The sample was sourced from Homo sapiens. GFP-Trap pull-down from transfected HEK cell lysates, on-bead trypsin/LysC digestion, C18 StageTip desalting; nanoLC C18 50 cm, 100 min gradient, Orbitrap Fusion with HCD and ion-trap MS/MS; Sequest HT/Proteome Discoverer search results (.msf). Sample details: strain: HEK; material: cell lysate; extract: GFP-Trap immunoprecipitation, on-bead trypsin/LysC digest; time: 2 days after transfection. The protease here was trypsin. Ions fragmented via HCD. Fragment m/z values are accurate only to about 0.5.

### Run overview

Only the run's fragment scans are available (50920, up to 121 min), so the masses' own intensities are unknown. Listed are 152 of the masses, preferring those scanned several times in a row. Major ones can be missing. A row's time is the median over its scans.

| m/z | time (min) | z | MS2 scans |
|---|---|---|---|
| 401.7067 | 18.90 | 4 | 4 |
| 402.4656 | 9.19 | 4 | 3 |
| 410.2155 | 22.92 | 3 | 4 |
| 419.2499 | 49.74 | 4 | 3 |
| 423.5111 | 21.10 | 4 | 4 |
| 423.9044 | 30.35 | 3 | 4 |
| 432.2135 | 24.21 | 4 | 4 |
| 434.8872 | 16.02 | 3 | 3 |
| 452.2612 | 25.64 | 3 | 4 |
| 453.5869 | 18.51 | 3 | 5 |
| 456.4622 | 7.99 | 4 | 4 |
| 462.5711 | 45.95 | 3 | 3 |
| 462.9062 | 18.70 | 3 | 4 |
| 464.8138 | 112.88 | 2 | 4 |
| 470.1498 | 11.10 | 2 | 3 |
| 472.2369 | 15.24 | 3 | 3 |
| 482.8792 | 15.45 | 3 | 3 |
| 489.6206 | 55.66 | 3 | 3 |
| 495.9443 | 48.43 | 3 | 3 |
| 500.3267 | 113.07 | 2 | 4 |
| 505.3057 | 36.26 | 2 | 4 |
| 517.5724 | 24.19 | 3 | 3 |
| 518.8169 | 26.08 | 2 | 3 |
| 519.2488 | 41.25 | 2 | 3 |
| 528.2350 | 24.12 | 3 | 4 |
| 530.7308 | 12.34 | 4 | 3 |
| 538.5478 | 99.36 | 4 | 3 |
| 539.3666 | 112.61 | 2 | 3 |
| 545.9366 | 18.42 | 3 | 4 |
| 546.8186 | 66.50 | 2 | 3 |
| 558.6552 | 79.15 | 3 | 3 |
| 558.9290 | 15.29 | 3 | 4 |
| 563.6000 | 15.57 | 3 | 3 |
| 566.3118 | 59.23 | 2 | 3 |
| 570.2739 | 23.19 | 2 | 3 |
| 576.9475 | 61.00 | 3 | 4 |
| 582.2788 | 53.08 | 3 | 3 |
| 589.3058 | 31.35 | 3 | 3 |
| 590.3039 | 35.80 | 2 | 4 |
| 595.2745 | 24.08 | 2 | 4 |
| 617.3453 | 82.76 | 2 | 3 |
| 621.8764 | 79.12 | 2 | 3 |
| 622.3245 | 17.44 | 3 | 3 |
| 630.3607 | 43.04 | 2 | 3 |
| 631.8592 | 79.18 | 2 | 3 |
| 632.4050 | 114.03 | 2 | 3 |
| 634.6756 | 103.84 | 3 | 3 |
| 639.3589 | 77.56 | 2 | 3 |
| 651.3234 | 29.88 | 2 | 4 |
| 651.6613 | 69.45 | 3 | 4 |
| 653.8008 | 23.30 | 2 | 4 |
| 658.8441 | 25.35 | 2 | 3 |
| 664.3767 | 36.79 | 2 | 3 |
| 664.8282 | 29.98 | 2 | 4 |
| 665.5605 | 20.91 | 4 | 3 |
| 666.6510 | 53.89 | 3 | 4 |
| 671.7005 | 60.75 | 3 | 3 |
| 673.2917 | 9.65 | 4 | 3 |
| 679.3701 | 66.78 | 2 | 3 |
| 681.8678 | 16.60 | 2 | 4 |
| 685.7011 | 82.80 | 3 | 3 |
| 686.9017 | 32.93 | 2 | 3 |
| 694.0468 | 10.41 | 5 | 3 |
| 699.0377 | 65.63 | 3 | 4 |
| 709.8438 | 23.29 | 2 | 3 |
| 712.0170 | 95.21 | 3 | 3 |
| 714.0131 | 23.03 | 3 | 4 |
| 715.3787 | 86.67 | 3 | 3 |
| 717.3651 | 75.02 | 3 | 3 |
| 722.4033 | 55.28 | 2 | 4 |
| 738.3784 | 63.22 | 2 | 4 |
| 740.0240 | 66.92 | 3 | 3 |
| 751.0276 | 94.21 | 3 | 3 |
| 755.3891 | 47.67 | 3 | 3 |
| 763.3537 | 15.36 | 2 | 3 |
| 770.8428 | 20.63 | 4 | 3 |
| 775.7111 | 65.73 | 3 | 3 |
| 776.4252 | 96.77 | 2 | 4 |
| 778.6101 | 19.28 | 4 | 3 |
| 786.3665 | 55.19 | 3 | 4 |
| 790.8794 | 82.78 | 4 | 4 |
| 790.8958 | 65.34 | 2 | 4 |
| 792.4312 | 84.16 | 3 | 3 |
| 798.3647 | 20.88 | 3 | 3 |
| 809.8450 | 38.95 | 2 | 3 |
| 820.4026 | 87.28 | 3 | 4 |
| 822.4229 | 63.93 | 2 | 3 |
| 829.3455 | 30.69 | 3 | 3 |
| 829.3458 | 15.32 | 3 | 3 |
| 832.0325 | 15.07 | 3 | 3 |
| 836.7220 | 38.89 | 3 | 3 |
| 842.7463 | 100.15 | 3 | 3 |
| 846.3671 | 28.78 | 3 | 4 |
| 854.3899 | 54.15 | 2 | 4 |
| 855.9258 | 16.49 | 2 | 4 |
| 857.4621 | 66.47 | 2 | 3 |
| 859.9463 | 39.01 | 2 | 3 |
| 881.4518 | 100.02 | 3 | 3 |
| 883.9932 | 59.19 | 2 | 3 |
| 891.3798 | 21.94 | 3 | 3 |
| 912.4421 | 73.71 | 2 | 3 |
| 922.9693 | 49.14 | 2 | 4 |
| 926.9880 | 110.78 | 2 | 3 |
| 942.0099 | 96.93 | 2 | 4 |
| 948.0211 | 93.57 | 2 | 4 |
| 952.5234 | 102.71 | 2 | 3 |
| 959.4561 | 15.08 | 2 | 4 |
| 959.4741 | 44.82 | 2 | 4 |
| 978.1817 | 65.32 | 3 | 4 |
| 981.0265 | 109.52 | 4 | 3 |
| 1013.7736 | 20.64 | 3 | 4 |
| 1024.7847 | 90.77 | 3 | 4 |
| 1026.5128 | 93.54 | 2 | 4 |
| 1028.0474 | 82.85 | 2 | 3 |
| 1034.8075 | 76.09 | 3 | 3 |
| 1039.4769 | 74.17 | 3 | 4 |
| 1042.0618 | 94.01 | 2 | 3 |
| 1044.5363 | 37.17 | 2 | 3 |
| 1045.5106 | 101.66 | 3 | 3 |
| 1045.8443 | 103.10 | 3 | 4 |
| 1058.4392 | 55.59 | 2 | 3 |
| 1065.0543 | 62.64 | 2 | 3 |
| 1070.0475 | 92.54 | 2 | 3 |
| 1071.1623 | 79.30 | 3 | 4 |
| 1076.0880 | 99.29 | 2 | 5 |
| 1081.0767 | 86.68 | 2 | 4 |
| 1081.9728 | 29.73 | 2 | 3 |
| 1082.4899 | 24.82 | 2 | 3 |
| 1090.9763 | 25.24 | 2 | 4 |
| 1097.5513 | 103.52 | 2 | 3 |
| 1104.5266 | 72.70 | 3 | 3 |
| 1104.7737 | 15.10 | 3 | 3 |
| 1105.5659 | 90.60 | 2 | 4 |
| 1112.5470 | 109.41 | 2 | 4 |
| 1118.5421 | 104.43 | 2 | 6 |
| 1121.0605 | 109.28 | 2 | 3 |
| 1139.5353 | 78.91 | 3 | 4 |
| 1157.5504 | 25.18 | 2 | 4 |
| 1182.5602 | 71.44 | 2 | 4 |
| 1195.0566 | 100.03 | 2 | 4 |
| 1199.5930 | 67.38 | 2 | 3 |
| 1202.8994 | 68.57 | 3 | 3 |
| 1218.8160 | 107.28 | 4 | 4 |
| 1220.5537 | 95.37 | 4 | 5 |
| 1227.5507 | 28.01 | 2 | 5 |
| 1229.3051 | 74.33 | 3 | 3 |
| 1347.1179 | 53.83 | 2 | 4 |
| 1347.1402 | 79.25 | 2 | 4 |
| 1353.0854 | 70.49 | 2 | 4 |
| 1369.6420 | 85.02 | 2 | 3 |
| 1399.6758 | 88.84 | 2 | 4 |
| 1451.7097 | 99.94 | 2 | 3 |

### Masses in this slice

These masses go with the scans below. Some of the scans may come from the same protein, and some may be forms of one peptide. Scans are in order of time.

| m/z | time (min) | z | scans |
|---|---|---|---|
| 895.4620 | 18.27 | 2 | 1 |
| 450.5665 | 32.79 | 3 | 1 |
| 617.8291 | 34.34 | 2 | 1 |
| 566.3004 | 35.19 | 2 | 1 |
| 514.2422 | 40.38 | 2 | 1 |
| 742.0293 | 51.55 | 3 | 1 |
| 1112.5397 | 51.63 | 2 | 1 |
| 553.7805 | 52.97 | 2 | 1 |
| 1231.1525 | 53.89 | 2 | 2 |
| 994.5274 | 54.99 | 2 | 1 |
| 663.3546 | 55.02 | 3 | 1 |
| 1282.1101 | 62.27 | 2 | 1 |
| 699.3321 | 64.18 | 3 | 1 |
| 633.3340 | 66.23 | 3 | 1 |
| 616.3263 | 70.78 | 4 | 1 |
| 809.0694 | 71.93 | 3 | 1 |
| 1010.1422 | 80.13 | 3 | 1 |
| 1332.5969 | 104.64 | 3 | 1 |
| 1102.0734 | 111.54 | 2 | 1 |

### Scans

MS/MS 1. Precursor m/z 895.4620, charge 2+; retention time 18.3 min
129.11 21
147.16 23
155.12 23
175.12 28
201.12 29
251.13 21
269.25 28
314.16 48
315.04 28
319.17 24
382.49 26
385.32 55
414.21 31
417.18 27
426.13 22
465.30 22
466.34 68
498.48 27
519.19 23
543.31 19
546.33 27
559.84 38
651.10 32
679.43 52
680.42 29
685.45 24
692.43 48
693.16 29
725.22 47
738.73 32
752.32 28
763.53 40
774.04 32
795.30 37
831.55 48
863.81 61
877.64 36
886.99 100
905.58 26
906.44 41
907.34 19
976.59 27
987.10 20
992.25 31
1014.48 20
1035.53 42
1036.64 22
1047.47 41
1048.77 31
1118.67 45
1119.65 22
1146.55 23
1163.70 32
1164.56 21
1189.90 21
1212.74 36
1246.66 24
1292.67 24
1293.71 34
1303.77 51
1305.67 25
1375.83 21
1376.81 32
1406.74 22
Interpretation: SLLALEKEEEEERSK (high)
From: Disheveled-associated activator of morphogenesis 1 (DAAM1, Q9Y4D1)
Fragment ions:
385.32 b(4)
314.16 b(3)
1035.53 y(8)
906.44 y(7)
1163.70 y(9)
201.12 b(2)
498.48 b(5)
1292.67 y(10)
1146.55 y(9)-NH3
147.16 y(1)
1036.64 y(8) isotope
129.11 y(1)-H2O
1164.56 y(9) isotope
907.34 y(7) isotope

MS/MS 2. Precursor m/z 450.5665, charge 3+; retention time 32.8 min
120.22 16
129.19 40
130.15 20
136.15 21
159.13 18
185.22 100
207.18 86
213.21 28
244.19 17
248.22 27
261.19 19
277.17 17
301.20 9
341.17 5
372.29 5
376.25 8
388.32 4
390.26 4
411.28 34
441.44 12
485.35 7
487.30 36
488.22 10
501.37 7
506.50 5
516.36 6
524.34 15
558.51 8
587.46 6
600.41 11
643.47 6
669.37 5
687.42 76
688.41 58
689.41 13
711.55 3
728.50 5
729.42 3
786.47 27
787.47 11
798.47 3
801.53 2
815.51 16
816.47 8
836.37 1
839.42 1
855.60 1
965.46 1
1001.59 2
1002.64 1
Interpretation: SFNWSKLPENK (high)
From: Disheveled-associated activator of morphogenesis 1 (DAAM1, Q9Y4D1)
Fragment ions:
207.18 a(2)
129.19 y(1)-H2O
487.30 y(4)
261.19 y(2)
159.13 Imm-W
244.19 y(2)-NH3 or y(4)^2
120.22 Imm-F
815.51 y(7)
600.41 y(5)
488.22 y(4) isotope
816.47 y(7) isotope
558.51 y(9)^2
501.37 y(8)^2
372.29 y(3)-H2O
728.50 y(6)
390.26 y(3)
798.47 y(7)-NH3
1001.59 y(8)
1002.64 y(8) isotope

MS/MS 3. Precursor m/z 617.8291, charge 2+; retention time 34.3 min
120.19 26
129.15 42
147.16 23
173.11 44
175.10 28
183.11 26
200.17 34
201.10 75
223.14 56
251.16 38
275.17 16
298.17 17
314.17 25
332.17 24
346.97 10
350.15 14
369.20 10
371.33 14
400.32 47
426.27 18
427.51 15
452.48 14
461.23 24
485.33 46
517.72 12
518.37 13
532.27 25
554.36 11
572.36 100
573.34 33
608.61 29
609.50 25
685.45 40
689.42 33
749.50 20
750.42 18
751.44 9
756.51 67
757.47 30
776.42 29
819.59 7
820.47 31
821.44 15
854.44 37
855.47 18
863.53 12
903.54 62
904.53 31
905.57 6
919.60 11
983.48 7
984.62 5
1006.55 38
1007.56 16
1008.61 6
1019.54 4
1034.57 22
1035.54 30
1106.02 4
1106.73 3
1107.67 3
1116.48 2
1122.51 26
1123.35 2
Interpretation: EAMFALPAEKK (high)
From: Disheveled-associated activator of morphogenesis 1 (DAAM1, Q9Y4D1)
Fragment ions:
572.36 y(5)
201.10 b(2)
756.51 y(7)
903.54 y(8)
173.11 a(2)
129.15 y(1)-H2O
685.45 y(6)
573.34 y(5) isotope
904.53 y(8) isotope
757.47 y(7) isotope
120.19 Imm-F
183.11 b(2)-H2O
314.17 b(3)-H2O
532.27 b(5)-H2O
332.17 b(3)
461.23 b(4)-H2O
147.16 y(1)
1034.57 y(9)
275.17 y(2)
452.48 y(8)^2
517.72 y(9)^2
554.36 y(5)-H2O

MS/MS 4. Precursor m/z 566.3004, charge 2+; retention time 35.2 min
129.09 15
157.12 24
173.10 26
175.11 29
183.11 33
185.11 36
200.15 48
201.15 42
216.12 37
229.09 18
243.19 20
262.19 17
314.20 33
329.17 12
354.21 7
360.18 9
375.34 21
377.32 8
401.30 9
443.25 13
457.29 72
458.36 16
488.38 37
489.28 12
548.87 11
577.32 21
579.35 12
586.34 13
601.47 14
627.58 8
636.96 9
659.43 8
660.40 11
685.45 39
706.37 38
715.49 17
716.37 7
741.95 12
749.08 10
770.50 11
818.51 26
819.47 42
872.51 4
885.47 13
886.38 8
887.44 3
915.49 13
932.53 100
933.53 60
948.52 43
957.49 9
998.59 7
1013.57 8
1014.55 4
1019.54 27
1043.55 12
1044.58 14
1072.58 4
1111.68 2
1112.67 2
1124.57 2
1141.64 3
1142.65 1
Interpretation: AQNCNILLSR (fairly high)
From: Disheveled-associated activator of morphogenesis 1 (DAAM1, Q9Y4D1)
Fragment ions:
932.53 y(8)
933.53 y(8) isotope
200.15 b(2)
488.38 y(4)
314.20 b(3)
183.11 b(2)-NH3
175.11 y(1)
818.51 y(7)
157.12 y(1)-H2O
375.34 y(3)
715.49 y(6)
262.19 y(2)
601.47 y(5)
915.49 y(8)-NH3
1043.55 y(9)-NH3
489.28 y(4) isotope
957.49 b(9)
716.37 y(6) isotope

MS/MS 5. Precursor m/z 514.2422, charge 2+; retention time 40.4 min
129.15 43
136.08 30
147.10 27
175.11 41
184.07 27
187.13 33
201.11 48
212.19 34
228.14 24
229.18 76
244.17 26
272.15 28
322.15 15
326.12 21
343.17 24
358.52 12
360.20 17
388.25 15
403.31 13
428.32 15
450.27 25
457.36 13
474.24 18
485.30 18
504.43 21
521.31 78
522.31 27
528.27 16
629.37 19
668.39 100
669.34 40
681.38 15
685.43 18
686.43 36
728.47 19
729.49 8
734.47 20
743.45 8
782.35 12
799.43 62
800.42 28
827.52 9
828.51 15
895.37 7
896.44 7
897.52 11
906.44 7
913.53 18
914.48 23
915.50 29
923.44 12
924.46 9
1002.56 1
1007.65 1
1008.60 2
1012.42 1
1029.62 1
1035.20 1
Interpretation: NNMFAQFR (high)
From: Exocyst complex component 6B (EXOC6B, Q9Y2D4)
Fragment ions:
668.39 y(5)
521.31 y(4)
229.18 b(2)
799.43 y(6)
201.11 a(2)
175.11 y(1)
669.34 y(5) isotope
212.19 b(2)-NH3
800.42 y(6) isotope
522.31 y(4) isotope
450.27 y(3)
343.17 b(3)-NH3
913.53 y(7)
360.20 b(3)
322.15 y(2)
457.36 y(7)^2
782.35 y(6)-NH3
896.44 y(7)-NH3
895.37 y(7)-H2O

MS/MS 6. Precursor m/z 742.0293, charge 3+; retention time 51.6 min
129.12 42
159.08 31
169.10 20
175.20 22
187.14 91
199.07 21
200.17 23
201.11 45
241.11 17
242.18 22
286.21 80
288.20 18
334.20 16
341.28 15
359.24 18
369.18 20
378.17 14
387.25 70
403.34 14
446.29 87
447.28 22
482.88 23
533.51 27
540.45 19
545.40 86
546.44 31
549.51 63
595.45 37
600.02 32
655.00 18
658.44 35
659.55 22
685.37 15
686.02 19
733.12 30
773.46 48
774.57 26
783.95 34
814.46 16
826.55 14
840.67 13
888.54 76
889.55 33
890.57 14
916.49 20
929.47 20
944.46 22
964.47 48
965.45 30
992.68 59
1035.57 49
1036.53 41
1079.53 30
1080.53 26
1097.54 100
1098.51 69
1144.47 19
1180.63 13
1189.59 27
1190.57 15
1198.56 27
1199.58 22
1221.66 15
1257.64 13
Interpretation: KAKENSEESGEFDDLVSALR (high)
From: Disheveled-associated activator of morphogenesis 1 (DAAM1, Q9Y4D1)
Fragment ions:
446.29 y(4)
545.40 y(5)
286.21 b(5)^2
888.54 y(8)
387.25 y(7)^2
1035.57 y(9)
773.46 y(7)
1036.53 y(9) isotope
595.45 b(11)^2
658.44 y(6)
783.95 y(14)^2 or b(14)^2
889.55 y(8) isotope
546.44 y(5) isotope
1189.59 b(11)
774.57 y(7) isotope
200.17 b(2)
447.28 y(4) isotope
175.20 y(1)
916.49 b(8)
288.20 y(2)
655.00 y(12)^2
359.24 y(3)
341.28 y(3)-H2O
1221.66 y(11)
1190.57 b(11) isotope
840.67 b(15)^2

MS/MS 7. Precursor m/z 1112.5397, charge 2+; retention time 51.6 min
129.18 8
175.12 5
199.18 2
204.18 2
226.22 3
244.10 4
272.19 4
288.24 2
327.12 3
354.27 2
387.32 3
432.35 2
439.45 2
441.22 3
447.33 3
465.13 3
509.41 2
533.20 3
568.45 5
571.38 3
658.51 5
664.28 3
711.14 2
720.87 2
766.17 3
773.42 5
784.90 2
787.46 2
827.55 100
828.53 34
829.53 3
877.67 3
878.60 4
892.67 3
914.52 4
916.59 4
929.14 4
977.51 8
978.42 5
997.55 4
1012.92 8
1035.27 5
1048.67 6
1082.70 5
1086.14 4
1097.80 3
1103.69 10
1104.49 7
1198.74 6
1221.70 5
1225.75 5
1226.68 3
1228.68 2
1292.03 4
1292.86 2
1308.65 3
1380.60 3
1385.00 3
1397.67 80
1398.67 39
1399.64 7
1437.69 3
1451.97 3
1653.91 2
Same neutral mass as scan 6, at another charge and at about the same time. Shared peaks include that scan's b(8), y(1), y(2), y(7) and y(11).
Interpretation: KAKENSEESGEFDDLVSALR (high)
From: Disheveled-associated activator of morphogenesis 1 (DAAM1, Q9Y4D1)
Fragment ions:
827.55 y(15)^2
1103.69 p-H2O^2
1048.67 y(19)^2
1221.70 y(11)
773.42 y(7)
175.12 y(1)
916.59 b(8)
571.38 b(5)
1437.69 y(13)
787.46 b(7)
439.45 b(4)-H2O
1653.91 y(15)
288.24 y(2)

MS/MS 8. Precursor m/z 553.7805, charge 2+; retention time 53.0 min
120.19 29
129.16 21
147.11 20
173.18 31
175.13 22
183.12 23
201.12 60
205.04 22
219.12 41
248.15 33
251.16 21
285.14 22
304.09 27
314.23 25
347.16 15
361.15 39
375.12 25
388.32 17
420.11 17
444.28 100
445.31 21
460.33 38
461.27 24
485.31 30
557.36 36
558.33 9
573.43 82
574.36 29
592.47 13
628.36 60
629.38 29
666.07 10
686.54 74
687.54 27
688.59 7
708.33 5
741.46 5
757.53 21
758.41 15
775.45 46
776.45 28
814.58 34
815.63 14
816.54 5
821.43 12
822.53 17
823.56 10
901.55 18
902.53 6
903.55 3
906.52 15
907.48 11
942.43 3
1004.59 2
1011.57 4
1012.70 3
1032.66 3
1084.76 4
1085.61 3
Against scan 3, this peptide measures about 128.10 Da lighter. The peaks in common include scan 3's b(2) and y(1). Shifted by that mass, divided by the ion's charge: that scan's y(5) to 444.28 (y(4) here), y(6) to 557.36 (y(5) here), y(7) to 628.36 (y(6) here), y(8) to 775.45 (y(7) here), y(8)^2 to 388.32 (y(7)^2 here).
Interpretation: EAMFALPAEK (high)
From: Disheveled-associated activator of morphogenesis 1 (DAAM1, Q9Y4D1)
Fragment ions:
444.28 y(4)
201.12 b(2)
628.36 y(6)
775.45 y(7)
557.36 y(5)
173.18 a(2)
120.19 Imm-F
629.38 y(6) isotope
776.45 y(7) isotope
304.09 a(3)
314.23 b(3)-H2O
183.12 b(2)-H2O
129.16 y(1)-H2O
445.31 y(4) isotope
757.53 y(7)-H2O
147.11 y(1)
388.32 y(7)^2
347.16 y(3)
906.52 y(8)
907.48 y(8) isotope
558.33 y(5) isotope
942.43 b(9)-H2O

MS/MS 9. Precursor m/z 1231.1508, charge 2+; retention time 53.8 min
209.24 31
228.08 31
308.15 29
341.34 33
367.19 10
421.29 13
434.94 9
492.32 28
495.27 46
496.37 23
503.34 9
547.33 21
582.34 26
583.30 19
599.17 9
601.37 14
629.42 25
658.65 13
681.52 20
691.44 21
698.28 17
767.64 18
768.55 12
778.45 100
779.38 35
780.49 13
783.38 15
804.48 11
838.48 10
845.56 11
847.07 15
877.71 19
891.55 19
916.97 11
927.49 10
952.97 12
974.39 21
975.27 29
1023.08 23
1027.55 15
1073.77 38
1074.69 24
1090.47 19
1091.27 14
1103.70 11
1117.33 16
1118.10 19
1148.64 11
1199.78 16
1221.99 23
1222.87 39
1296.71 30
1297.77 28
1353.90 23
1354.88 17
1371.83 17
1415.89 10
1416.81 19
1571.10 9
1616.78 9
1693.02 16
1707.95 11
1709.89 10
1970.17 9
Interpretation: AHVLAHSESINVIAQSLSTENIK (fairly high)
From: Disheveled-associated activator of morphogenesis 1 (DAAM1, Q9Y4D1)
Fragment ions:
209.24 b(2)
308.15 b(3)
492.32 b(5)
629.42 b(6)
691.44 y(6)
891.55 y(8)
1416.81 y(13)
1371.83 b(13)
1027.55 b(10)-H2O
601.37 a(6)
421.29 b(4)
845.56 b(8)
916.97 y(17)^2
804.48 y(7)
503.34 y(4)
1970.17 y(18)

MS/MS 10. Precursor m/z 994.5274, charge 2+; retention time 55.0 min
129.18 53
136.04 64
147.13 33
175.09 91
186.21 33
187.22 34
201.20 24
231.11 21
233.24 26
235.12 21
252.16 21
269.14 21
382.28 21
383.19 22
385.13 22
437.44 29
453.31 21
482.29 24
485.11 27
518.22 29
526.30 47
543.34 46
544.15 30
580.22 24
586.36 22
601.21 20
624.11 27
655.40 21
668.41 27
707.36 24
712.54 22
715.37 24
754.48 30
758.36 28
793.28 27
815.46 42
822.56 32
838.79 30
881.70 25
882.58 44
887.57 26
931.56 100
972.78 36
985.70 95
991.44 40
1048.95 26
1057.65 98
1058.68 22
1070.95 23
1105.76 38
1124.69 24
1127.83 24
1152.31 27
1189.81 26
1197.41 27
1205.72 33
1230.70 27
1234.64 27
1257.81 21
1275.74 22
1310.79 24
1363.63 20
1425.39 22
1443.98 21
Interpretation: ILREIESTDTACIGPTLR (fairly high)
From: Exocyst complex component 6B (EXOC6B, Q9Y2D4)
Fragment ions:
931.56 y(9)
1057.65 b(9)
985.70 p-H2O^2
175.09 y(1)
526.30 y(5)-NH3
543.34 y(5)
754.48 b(6)
1234.64 y(12)
881.70 y(16)^2
383.19 b(3)
1058.68 b(9) isotope
1363.63 y(13)

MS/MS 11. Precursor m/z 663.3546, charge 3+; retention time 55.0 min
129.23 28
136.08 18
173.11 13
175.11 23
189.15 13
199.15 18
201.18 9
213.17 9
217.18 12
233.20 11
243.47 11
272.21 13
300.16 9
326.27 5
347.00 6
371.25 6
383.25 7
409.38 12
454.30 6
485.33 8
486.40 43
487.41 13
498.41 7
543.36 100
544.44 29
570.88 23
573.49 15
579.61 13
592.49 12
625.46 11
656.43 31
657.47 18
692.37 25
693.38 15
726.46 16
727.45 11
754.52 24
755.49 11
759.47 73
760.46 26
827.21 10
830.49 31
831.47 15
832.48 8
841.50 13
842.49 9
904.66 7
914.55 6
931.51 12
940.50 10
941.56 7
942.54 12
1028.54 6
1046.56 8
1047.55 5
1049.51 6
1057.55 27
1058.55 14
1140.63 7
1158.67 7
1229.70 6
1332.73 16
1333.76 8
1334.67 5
The same neutral mass as scan 10, in a different charge state and at about the same time. The peaks in common include that scan's b(3), b(6), b(9), y(1), y(5) and y(9).
Interpretation: ILREIESTDTACIGPTLR (fairly high)
From: Exocyst complex component 6B (EXOC6B, Q9Y2D4)
Fragment ions:
543.36 y(5)
759.47 y(7)
486.40 y(4)
830.49 y(8)
656.43 y(6)
544.44 y(5) isotope
1057.55 b(9)
760.46 y(7) isotope
754.52 b(6)
175.11 y(1)
570.88 b(10)-H2O^2
199.15 a(2)
1332.73 b(12)
726.46 a(6)
831.47 y(8) isotope
1058.55 b(9) isotope
487.41 y(4) isotope
272.21 y(5)^2
841.50 b(7)
931.51 y(9)
942.54 b(8)
755.49 b(6) isotope
625.46 b(5)
1333.76 b(12) isotope
1046.56 y(10)
1158.67 b(10)
1140.63 b(10)-H2O
383.25 b(3)
371.25 y(3)-H2O
1028.54 y(10)-H2O
1229.70 b(11)
1047.55 y(10) isotope

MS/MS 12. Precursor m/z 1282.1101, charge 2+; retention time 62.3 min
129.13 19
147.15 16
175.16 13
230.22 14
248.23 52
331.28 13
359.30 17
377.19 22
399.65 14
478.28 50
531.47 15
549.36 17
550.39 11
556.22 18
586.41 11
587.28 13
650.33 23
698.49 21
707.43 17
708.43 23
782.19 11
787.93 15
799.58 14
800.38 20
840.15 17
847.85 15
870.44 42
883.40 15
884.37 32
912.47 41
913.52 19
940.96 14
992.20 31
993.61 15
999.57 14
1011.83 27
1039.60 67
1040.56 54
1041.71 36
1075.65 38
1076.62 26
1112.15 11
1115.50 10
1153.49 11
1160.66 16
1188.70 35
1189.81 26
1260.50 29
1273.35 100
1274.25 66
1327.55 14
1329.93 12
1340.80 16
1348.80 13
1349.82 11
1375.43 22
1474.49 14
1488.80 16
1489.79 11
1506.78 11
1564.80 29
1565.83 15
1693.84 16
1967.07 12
Interpretation: LRQWNTLYLCGTDEYGTATETK (fairly high)
From: Methionine--tRNA ligase, cytoplasmic (MARS1, P56192)
Fragment ions:
1273.35 p-H2O^2
248.23 y(2)
478.28 y(4)
870.44 y(8)
912.47 b(7)
1075.65 b(8)
1188.70 b(9)
1564.80 b(13)
1076.62 b(8) isotope
1189.81 b(9) isotope
650.33 y(6)
377.19 y(3)
698.49 b(5)
129.13 y(1)-H2O
913.52 b(7) isotope
359.30 y(3)-H2O
707.43 y(7)
549.36 y(5)
1488.80 y(14)
1160.66 a(9)
147.15 y(1)
1693.84 b(14)
1565.83 b(13) isotope
883.40 y(16)^2
999.57 y(9)
799.58 b(6)
230.22 y(2)-H2O
1348.80 b(11)
1489.79 y(14) isotope
1349.82 b(11) isotope

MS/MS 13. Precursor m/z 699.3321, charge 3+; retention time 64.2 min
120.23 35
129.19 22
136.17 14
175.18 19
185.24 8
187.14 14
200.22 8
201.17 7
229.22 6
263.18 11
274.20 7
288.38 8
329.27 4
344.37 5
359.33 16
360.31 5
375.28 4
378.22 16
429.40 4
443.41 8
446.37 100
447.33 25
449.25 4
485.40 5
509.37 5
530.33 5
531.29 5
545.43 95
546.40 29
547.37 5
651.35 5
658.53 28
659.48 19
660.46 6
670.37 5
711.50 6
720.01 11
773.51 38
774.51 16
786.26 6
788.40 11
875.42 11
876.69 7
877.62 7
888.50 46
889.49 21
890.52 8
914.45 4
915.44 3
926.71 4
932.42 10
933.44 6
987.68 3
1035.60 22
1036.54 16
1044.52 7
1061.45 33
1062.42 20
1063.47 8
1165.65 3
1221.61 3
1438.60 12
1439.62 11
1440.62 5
Against scan 7, the neutral mass is about 128.09 Da lighter. Recurring here: that scan's y(1), y(2), y(7) and y(11). Shifted by that mass: that scan's b(5) to 443.41 (b(4) here), b(8) to 788.40 (b(7) here).
Interpretation: AKENSEESGEFDDLVSALR (high)
From: Disheveled-associated activator of morphogenesis 1 (DAAM1, Q9Y4D1)
Fragment ions:
446.37 y(4)
545.43 y(5)
888.50 y(8)
773.51 y(7)
120.23 Imm-F
1061.45 b(10)
546.40 y(5) isotope
658.53 y(6)
447.33 y(4) isotope
1035.60 y(9)
889.49 y(8) isotope
1062.42 b(10) isotope
175.18 y(1)
1036.54 y(9) isotope
359.33 y(3)
774.51 y(7) isotope
1438.60 b(13)
720.01 b(13)^2
1439.62 b(13) isotope
788.40 b(7)
875.42 b(8)
932.42 b(9)
200.22 b(2)
288.38 y(2)
443.41 b(4)
1044.52 b(10)-NH3
933.44 b(9) isotope
530.33 b(5)
360.31 y(3) isotope
509.37 y(9)-H2O^2
914.45 b(9)-H2O
329.27 b(3)
1221.61 y(11)

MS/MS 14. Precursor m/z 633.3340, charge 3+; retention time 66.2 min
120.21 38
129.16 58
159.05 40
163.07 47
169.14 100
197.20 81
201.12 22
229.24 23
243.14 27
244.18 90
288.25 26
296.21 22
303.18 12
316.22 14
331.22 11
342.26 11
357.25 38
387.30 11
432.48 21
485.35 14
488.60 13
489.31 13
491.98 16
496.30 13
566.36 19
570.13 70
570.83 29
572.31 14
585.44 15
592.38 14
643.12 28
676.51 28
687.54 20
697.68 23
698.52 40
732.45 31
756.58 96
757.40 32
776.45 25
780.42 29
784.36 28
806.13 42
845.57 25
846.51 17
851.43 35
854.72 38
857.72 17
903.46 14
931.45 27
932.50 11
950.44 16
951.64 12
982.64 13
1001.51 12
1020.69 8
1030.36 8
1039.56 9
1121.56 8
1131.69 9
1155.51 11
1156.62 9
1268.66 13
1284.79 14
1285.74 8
Interpretation: SCPVVQSSQHLFLDLPK (fairly high)
From: Methionine--tRNA ligase, cytoplasmic (MARS1, P56192)
Fragment ions:
756.58 y(13)^2
244.18 y(2)
570.13 y(15)^3
129.16 y(1)-H2O
163.07 a(2)
806.13 y(14)^2
357.25 y(3)
854.72 y(15)^2
120.21 Imm-F
732.45 y(6)
643.12 y(11)^2
288.25 b(3)
845.57 y(7)
846.51 y(7) isotope
491.98 y(8)^2
585.44 y(5)
1284.79 y(11)
982.64 y(8)
387.30 b(4)
1285.74 y(11) isotope

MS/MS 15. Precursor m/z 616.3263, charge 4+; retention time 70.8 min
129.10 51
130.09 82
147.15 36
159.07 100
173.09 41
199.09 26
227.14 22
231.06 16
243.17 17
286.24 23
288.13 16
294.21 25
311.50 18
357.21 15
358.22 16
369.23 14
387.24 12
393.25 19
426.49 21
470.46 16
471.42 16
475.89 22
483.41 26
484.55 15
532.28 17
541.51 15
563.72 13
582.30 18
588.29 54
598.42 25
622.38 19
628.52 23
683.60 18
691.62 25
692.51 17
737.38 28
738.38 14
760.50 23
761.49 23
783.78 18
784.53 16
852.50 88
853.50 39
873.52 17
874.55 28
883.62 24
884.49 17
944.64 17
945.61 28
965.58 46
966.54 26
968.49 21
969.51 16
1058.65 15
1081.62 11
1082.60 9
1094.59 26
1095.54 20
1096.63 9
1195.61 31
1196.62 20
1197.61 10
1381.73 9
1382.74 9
Interpretation: LPENKLEGTVWTEIDDTKVFK (high)
From: Disheveled-associated activator of morphogenesis 1 (DAAM1, Q9Y4D1)
Fragment ions:
159.07 Imm-W
852.50 y(7)
130.09 y(1)-NH3
129.10 y(1)-H2O
965.58 y(8)
853.50 y(7) isotope
147.15 y(1)
1195.61 y(10)
737.38 y(6)
483.41 y(8)^2
1094.59 y(9)
966.54 y(8) isotope
691.62 y(11)^2
598.42 y(10)^2
294.21 y(2)
1196.62 y(10) isotope
1095.54 y(9) isotope
622.38 y(5)
393.25 y(3)
783.78 y(20)^3
582.30 b(5)
532.28 b(10)-H2O^2
541.51 b(10)^2
369.23 y(6)^2
738.38 y(6) isotope
1081.62 b(10)
1381.73 y(11)
1382.74 y(11) isotope
1082.60 b(10) isotope

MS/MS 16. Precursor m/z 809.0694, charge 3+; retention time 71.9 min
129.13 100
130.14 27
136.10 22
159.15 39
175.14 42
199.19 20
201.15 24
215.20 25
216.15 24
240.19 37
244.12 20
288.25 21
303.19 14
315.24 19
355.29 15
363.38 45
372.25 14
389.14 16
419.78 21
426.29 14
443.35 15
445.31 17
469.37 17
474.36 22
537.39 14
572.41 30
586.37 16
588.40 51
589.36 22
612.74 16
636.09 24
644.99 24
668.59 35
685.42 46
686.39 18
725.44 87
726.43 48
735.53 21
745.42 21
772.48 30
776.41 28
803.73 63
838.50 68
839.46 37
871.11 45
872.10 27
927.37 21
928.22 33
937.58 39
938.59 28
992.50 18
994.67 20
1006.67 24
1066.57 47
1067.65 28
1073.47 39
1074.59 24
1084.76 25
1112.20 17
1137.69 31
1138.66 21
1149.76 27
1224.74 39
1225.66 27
Interpretation: KENAEISWDQSAEVLHNWIR (high)
From: Mitochondrial 10-formyltetrahydrofolate dehydrogenase (ALDH1L2, Q3SY69)
Fragment ions:
725.44 y(5)
838.50 y(6)
588.40 y(4)
726.43 y(5) isotope
1066.57 y(8)
685.42 b(6)
363.38 y(5)^2
871.11 y(14)^2
175.14 y(1)
159.15 Imm-W
1073.47 b(9)
937.58 y(7)
1224.74 y(10)
839.46 y(6) isotope
240.19 b(2)-H2O
1137.69 y(9)
772.48 b(7)
572.41 b(5)
938.59 y(7) isotope
1067.65 y(8) isotope
1225.66 y(10) isotope
1084.76 y(18)^2
644.99 b(11)^2
636.09 b(11)-H2O^2
1074.59 b(9) isotope
474.36 y(3)
589.36 y(4) isotope
288.25 y(2)
1138.66 y(9) isotope
419.78 y(6)^2
686.39 b(6) isotope
469.37 y(7)^2
355.29 b(3)-NH3
443.35 b(4)
537.39 b(9)^2
426.29 b(4)-NH3
372.25 b(3)

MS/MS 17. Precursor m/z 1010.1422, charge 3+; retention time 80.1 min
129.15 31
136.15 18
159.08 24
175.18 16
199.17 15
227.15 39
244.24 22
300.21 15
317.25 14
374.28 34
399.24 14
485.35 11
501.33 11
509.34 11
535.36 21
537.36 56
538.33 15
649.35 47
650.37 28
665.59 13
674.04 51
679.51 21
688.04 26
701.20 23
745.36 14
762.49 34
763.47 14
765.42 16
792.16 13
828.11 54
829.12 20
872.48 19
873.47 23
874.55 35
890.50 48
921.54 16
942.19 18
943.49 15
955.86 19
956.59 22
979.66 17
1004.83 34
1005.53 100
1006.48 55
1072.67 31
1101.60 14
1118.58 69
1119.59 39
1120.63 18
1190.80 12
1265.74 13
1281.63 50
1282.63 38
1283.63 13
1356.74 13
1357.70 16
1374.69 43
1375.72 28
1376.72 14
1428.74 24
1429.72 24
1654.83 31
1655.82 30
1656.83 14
Interpretation: KDQEENKGATSWPEFYIDQLNSMAAR (high)
From: Disheveled-associated activator of morphogenesis 1 (DAAM1, Q9Y4D1)
Fragment ions:
1005.53 y(9)
1118.58 y(10)
1006.48 y(9) isotope
828.11 y(14)^2
1281.63 y(11)
890.50 y(8)
649.35 y(6)
1374.69 b(12)
227.15 b(2)-NH3
1119.59 y(10) isotope
1282.63 y(11) isotope
874.55 b(15)^2
762.49 y(7)
1654.83 y(14)
1655.82 y(14) isotope
1375.72 b(12) isotope
688.04 b(12)^2
1429.72 y(12) isotope
159.08 Imm-W
1428.74 y(12)
873.47 y(8)-NH3
244.24 b(2)
535.36 y(5)
872.48 b(7)
136.15 Imm-Y
175.18 y(1)
1357.70 b(12)-NH3
300.21 y(3)-NH3
1101.60 b(10)
317.25 y(3)
763.47 y(7) isotope
745.36 y(7)-NH3
1356.74 b(23)^2 or b(12)-H2O
1190.80 b(20)^2
501.33 b(4)

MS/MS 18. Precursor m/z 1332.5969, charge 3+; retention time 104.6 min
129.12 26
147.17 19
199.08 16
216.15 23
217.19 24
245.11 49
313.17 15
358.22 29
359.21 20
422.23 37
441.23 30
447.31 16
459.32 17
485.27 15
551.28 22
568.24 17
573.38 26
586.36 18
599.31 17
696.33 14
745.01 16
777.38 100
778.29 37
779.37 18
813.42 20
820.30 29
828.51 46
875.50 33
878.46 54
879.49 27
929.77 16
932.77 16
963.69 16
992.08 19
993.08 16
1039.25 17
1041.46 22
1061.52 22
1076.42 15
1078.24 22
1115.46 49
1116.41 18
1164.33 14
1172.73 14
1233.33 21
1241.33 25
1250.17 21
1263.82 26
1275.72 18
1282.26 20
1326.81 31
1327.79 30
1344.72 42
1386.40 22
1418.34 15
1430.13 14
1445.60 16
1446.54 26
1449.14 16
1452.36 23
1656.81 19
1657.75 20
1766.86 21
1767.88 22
Interpretation: SQTAEYMQSHVEDFLPFLTNPNTGDMYTPEEFQK at M+1 (low); or SQTAEYMQ[Deamidated]SHVEDFLPFLTNPNTGDMYTPEEFQK (very low); or SQTAEYMQSHVEDFLPFLTN[Deamidated]PNTGDMYTPEEFQK (very low)
From: Deubiquitinase OTUD6B (OTUD6B, Q8N6M0), if the peptide is right
Fragment ions for the first candidate:
777.38 y(6)
878.46 y(7)
1115.46 y(19)^2
1344.72 y(11)
422.23 y(3)
778.29 y(6) isotope
879.49 y(7) isotope
129.12 y(1)-H2O
216.15 b(2)
1041.46 y(8)
551.28 y(4)
1767.88 b(15) isotope
1766.86 b(15)
1657.75 y(14) isotope
147.17 y(1)
1656.81 y(14)
1275.72 b(22)^2
1445.60 y(12)
199.08 b(2)-NH3
696.33 b(12)^2

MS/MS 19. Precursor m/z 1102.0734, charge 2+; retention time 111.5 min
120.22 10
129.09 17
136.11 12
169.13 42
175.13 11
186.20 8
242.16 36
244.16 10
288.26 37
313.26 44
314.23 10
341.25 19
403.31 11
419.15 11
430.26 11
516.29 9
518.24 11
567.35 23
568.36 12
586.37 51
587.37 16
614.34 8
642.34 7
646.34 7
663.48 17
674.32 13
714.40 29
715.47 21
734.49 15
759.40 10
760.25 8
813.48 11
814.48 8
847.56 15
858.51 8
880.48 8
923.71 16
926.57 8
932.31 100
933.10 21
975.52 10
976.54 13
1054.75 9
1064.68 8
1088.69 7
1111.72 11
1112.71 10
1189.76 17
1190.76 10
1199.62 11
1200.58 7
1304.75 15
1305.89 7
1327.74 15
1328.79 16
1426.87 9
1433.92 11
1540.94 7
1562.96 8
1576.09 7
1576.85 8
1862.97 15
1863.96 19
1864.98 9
Interpretation: SGPVPGFQEDTLQLAFIDLR (high)
From: Exocyst complex component 6B (EXOC6B, Q9Y2D4)
Fragment ions:
932.31 y(16)^2
586.37 y(10)-H2O^2
313.26 a(4)
288.26 y(2)
242.16 b(3)
1863.96 y(16) isotope
341.25 b(4)
663.48 y(5)
1189.76 y(10)
734.49 y(6)
1304.75 y(11)
847.56 y(7)
1862.97 y(16)
403.31 y(3)
175.13 y(1)
1433.92 y(12)
975.52 y(8)
1190.76 y(10) isotope
120.22 Imm-F
516.29 y(4)
614.34 a(7)
1305.89 y(11) isotope
646.34 y(5)-NH3
1088.69 y(9)
642.34 b(7)
1540.94 b(15)

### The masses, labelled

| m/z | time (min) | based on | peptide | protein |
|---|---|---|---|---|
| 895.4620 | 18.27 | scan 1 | SLLALEKEEEEERSK | DAAM1 |
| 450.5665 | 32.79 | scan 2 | SFNWSKLPENK | DAAM1 |
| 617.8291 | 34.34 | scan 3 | EAMFALPAEKK | DAAM1 |
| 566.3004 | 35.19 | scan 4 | AQNCNILLSR | DAAM1 |
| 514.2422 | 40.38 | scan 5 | NNMFAQFR | EXOC6B |
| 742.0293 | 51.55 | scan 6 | KAKENSEESGEFDDLVSALR | DAAM1 |
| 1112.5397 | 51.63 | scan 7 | KAKENSEESGEFDDLVSALR | DAAM1 |
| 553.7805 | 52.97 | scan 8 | EAMFALPAEK | DAAM1 |
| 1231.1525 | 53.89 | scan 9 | AHVLAHSESINVIAQSLSTENIK | DAAM1 |
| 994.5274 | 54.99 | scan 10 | ILREIESTDTACIGPTLR | EXOC6B |
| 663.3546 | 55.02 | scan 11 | ILREIESTDTACIGPTLR | EXOC6B |
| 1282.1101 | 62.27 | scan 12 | LRQWNTLYLCGTDEYGTATETK | MARS1 |
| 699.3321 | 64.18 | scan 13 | AKENSEESGEFDDLVSALR | DAAM1 |
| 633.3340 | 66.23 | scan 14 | SCPVVQSSQHLFLDLPK | MARS1 |
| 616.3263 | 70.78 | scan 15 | LPENKLEGTVWTEIDDTKVFK | DAAM1 |
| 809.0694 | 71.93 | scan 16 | KENAEISWDQSAEVLHNWIR | ALDH1L2 |
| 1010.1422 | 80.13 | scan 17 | KDQEENKGATSWPEFYIDQLNSMAAR | DAAM1 |
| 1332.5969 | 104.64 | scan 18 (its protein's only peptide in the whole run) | SQTAEYMQSHVEDFLPFLTNPNTGDMYTPEEFQK at M+1 (uncertain) | OTUD6B, if the peptide is right (rests on one peptide) |
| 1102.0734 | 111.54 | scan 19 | SGPVPGFQEDTLQLAFIDLR | EXOC6B |

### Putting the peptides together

- Scans 1, 2, 3, 4, 6, 7, 8, 9, 13, 15 and 17: 10 peptides of Disheveled-associated activator of morphogenesis 1 (DAAM1, Q9Y4D1). These scans cover residues 72-82, 91-116, 118-132, 196-218, 612-638, 693-702 and 1022-1041 of its 1078 residues.
- Scans 5, 10, 11 and 19: 3 peptides of Exocyst complex component 6B (EXOC6B, Q9Y2D4). These scans cover residues 21-38, 712-731 and 778-785 of its 811 residues.
- Scans 12 and 14: 2 peptides of Methionine--tRNA ligase, cytoplasmic (MARS1, P56192). These scans cover residues 300-321 and 440-456 of its 900 residues.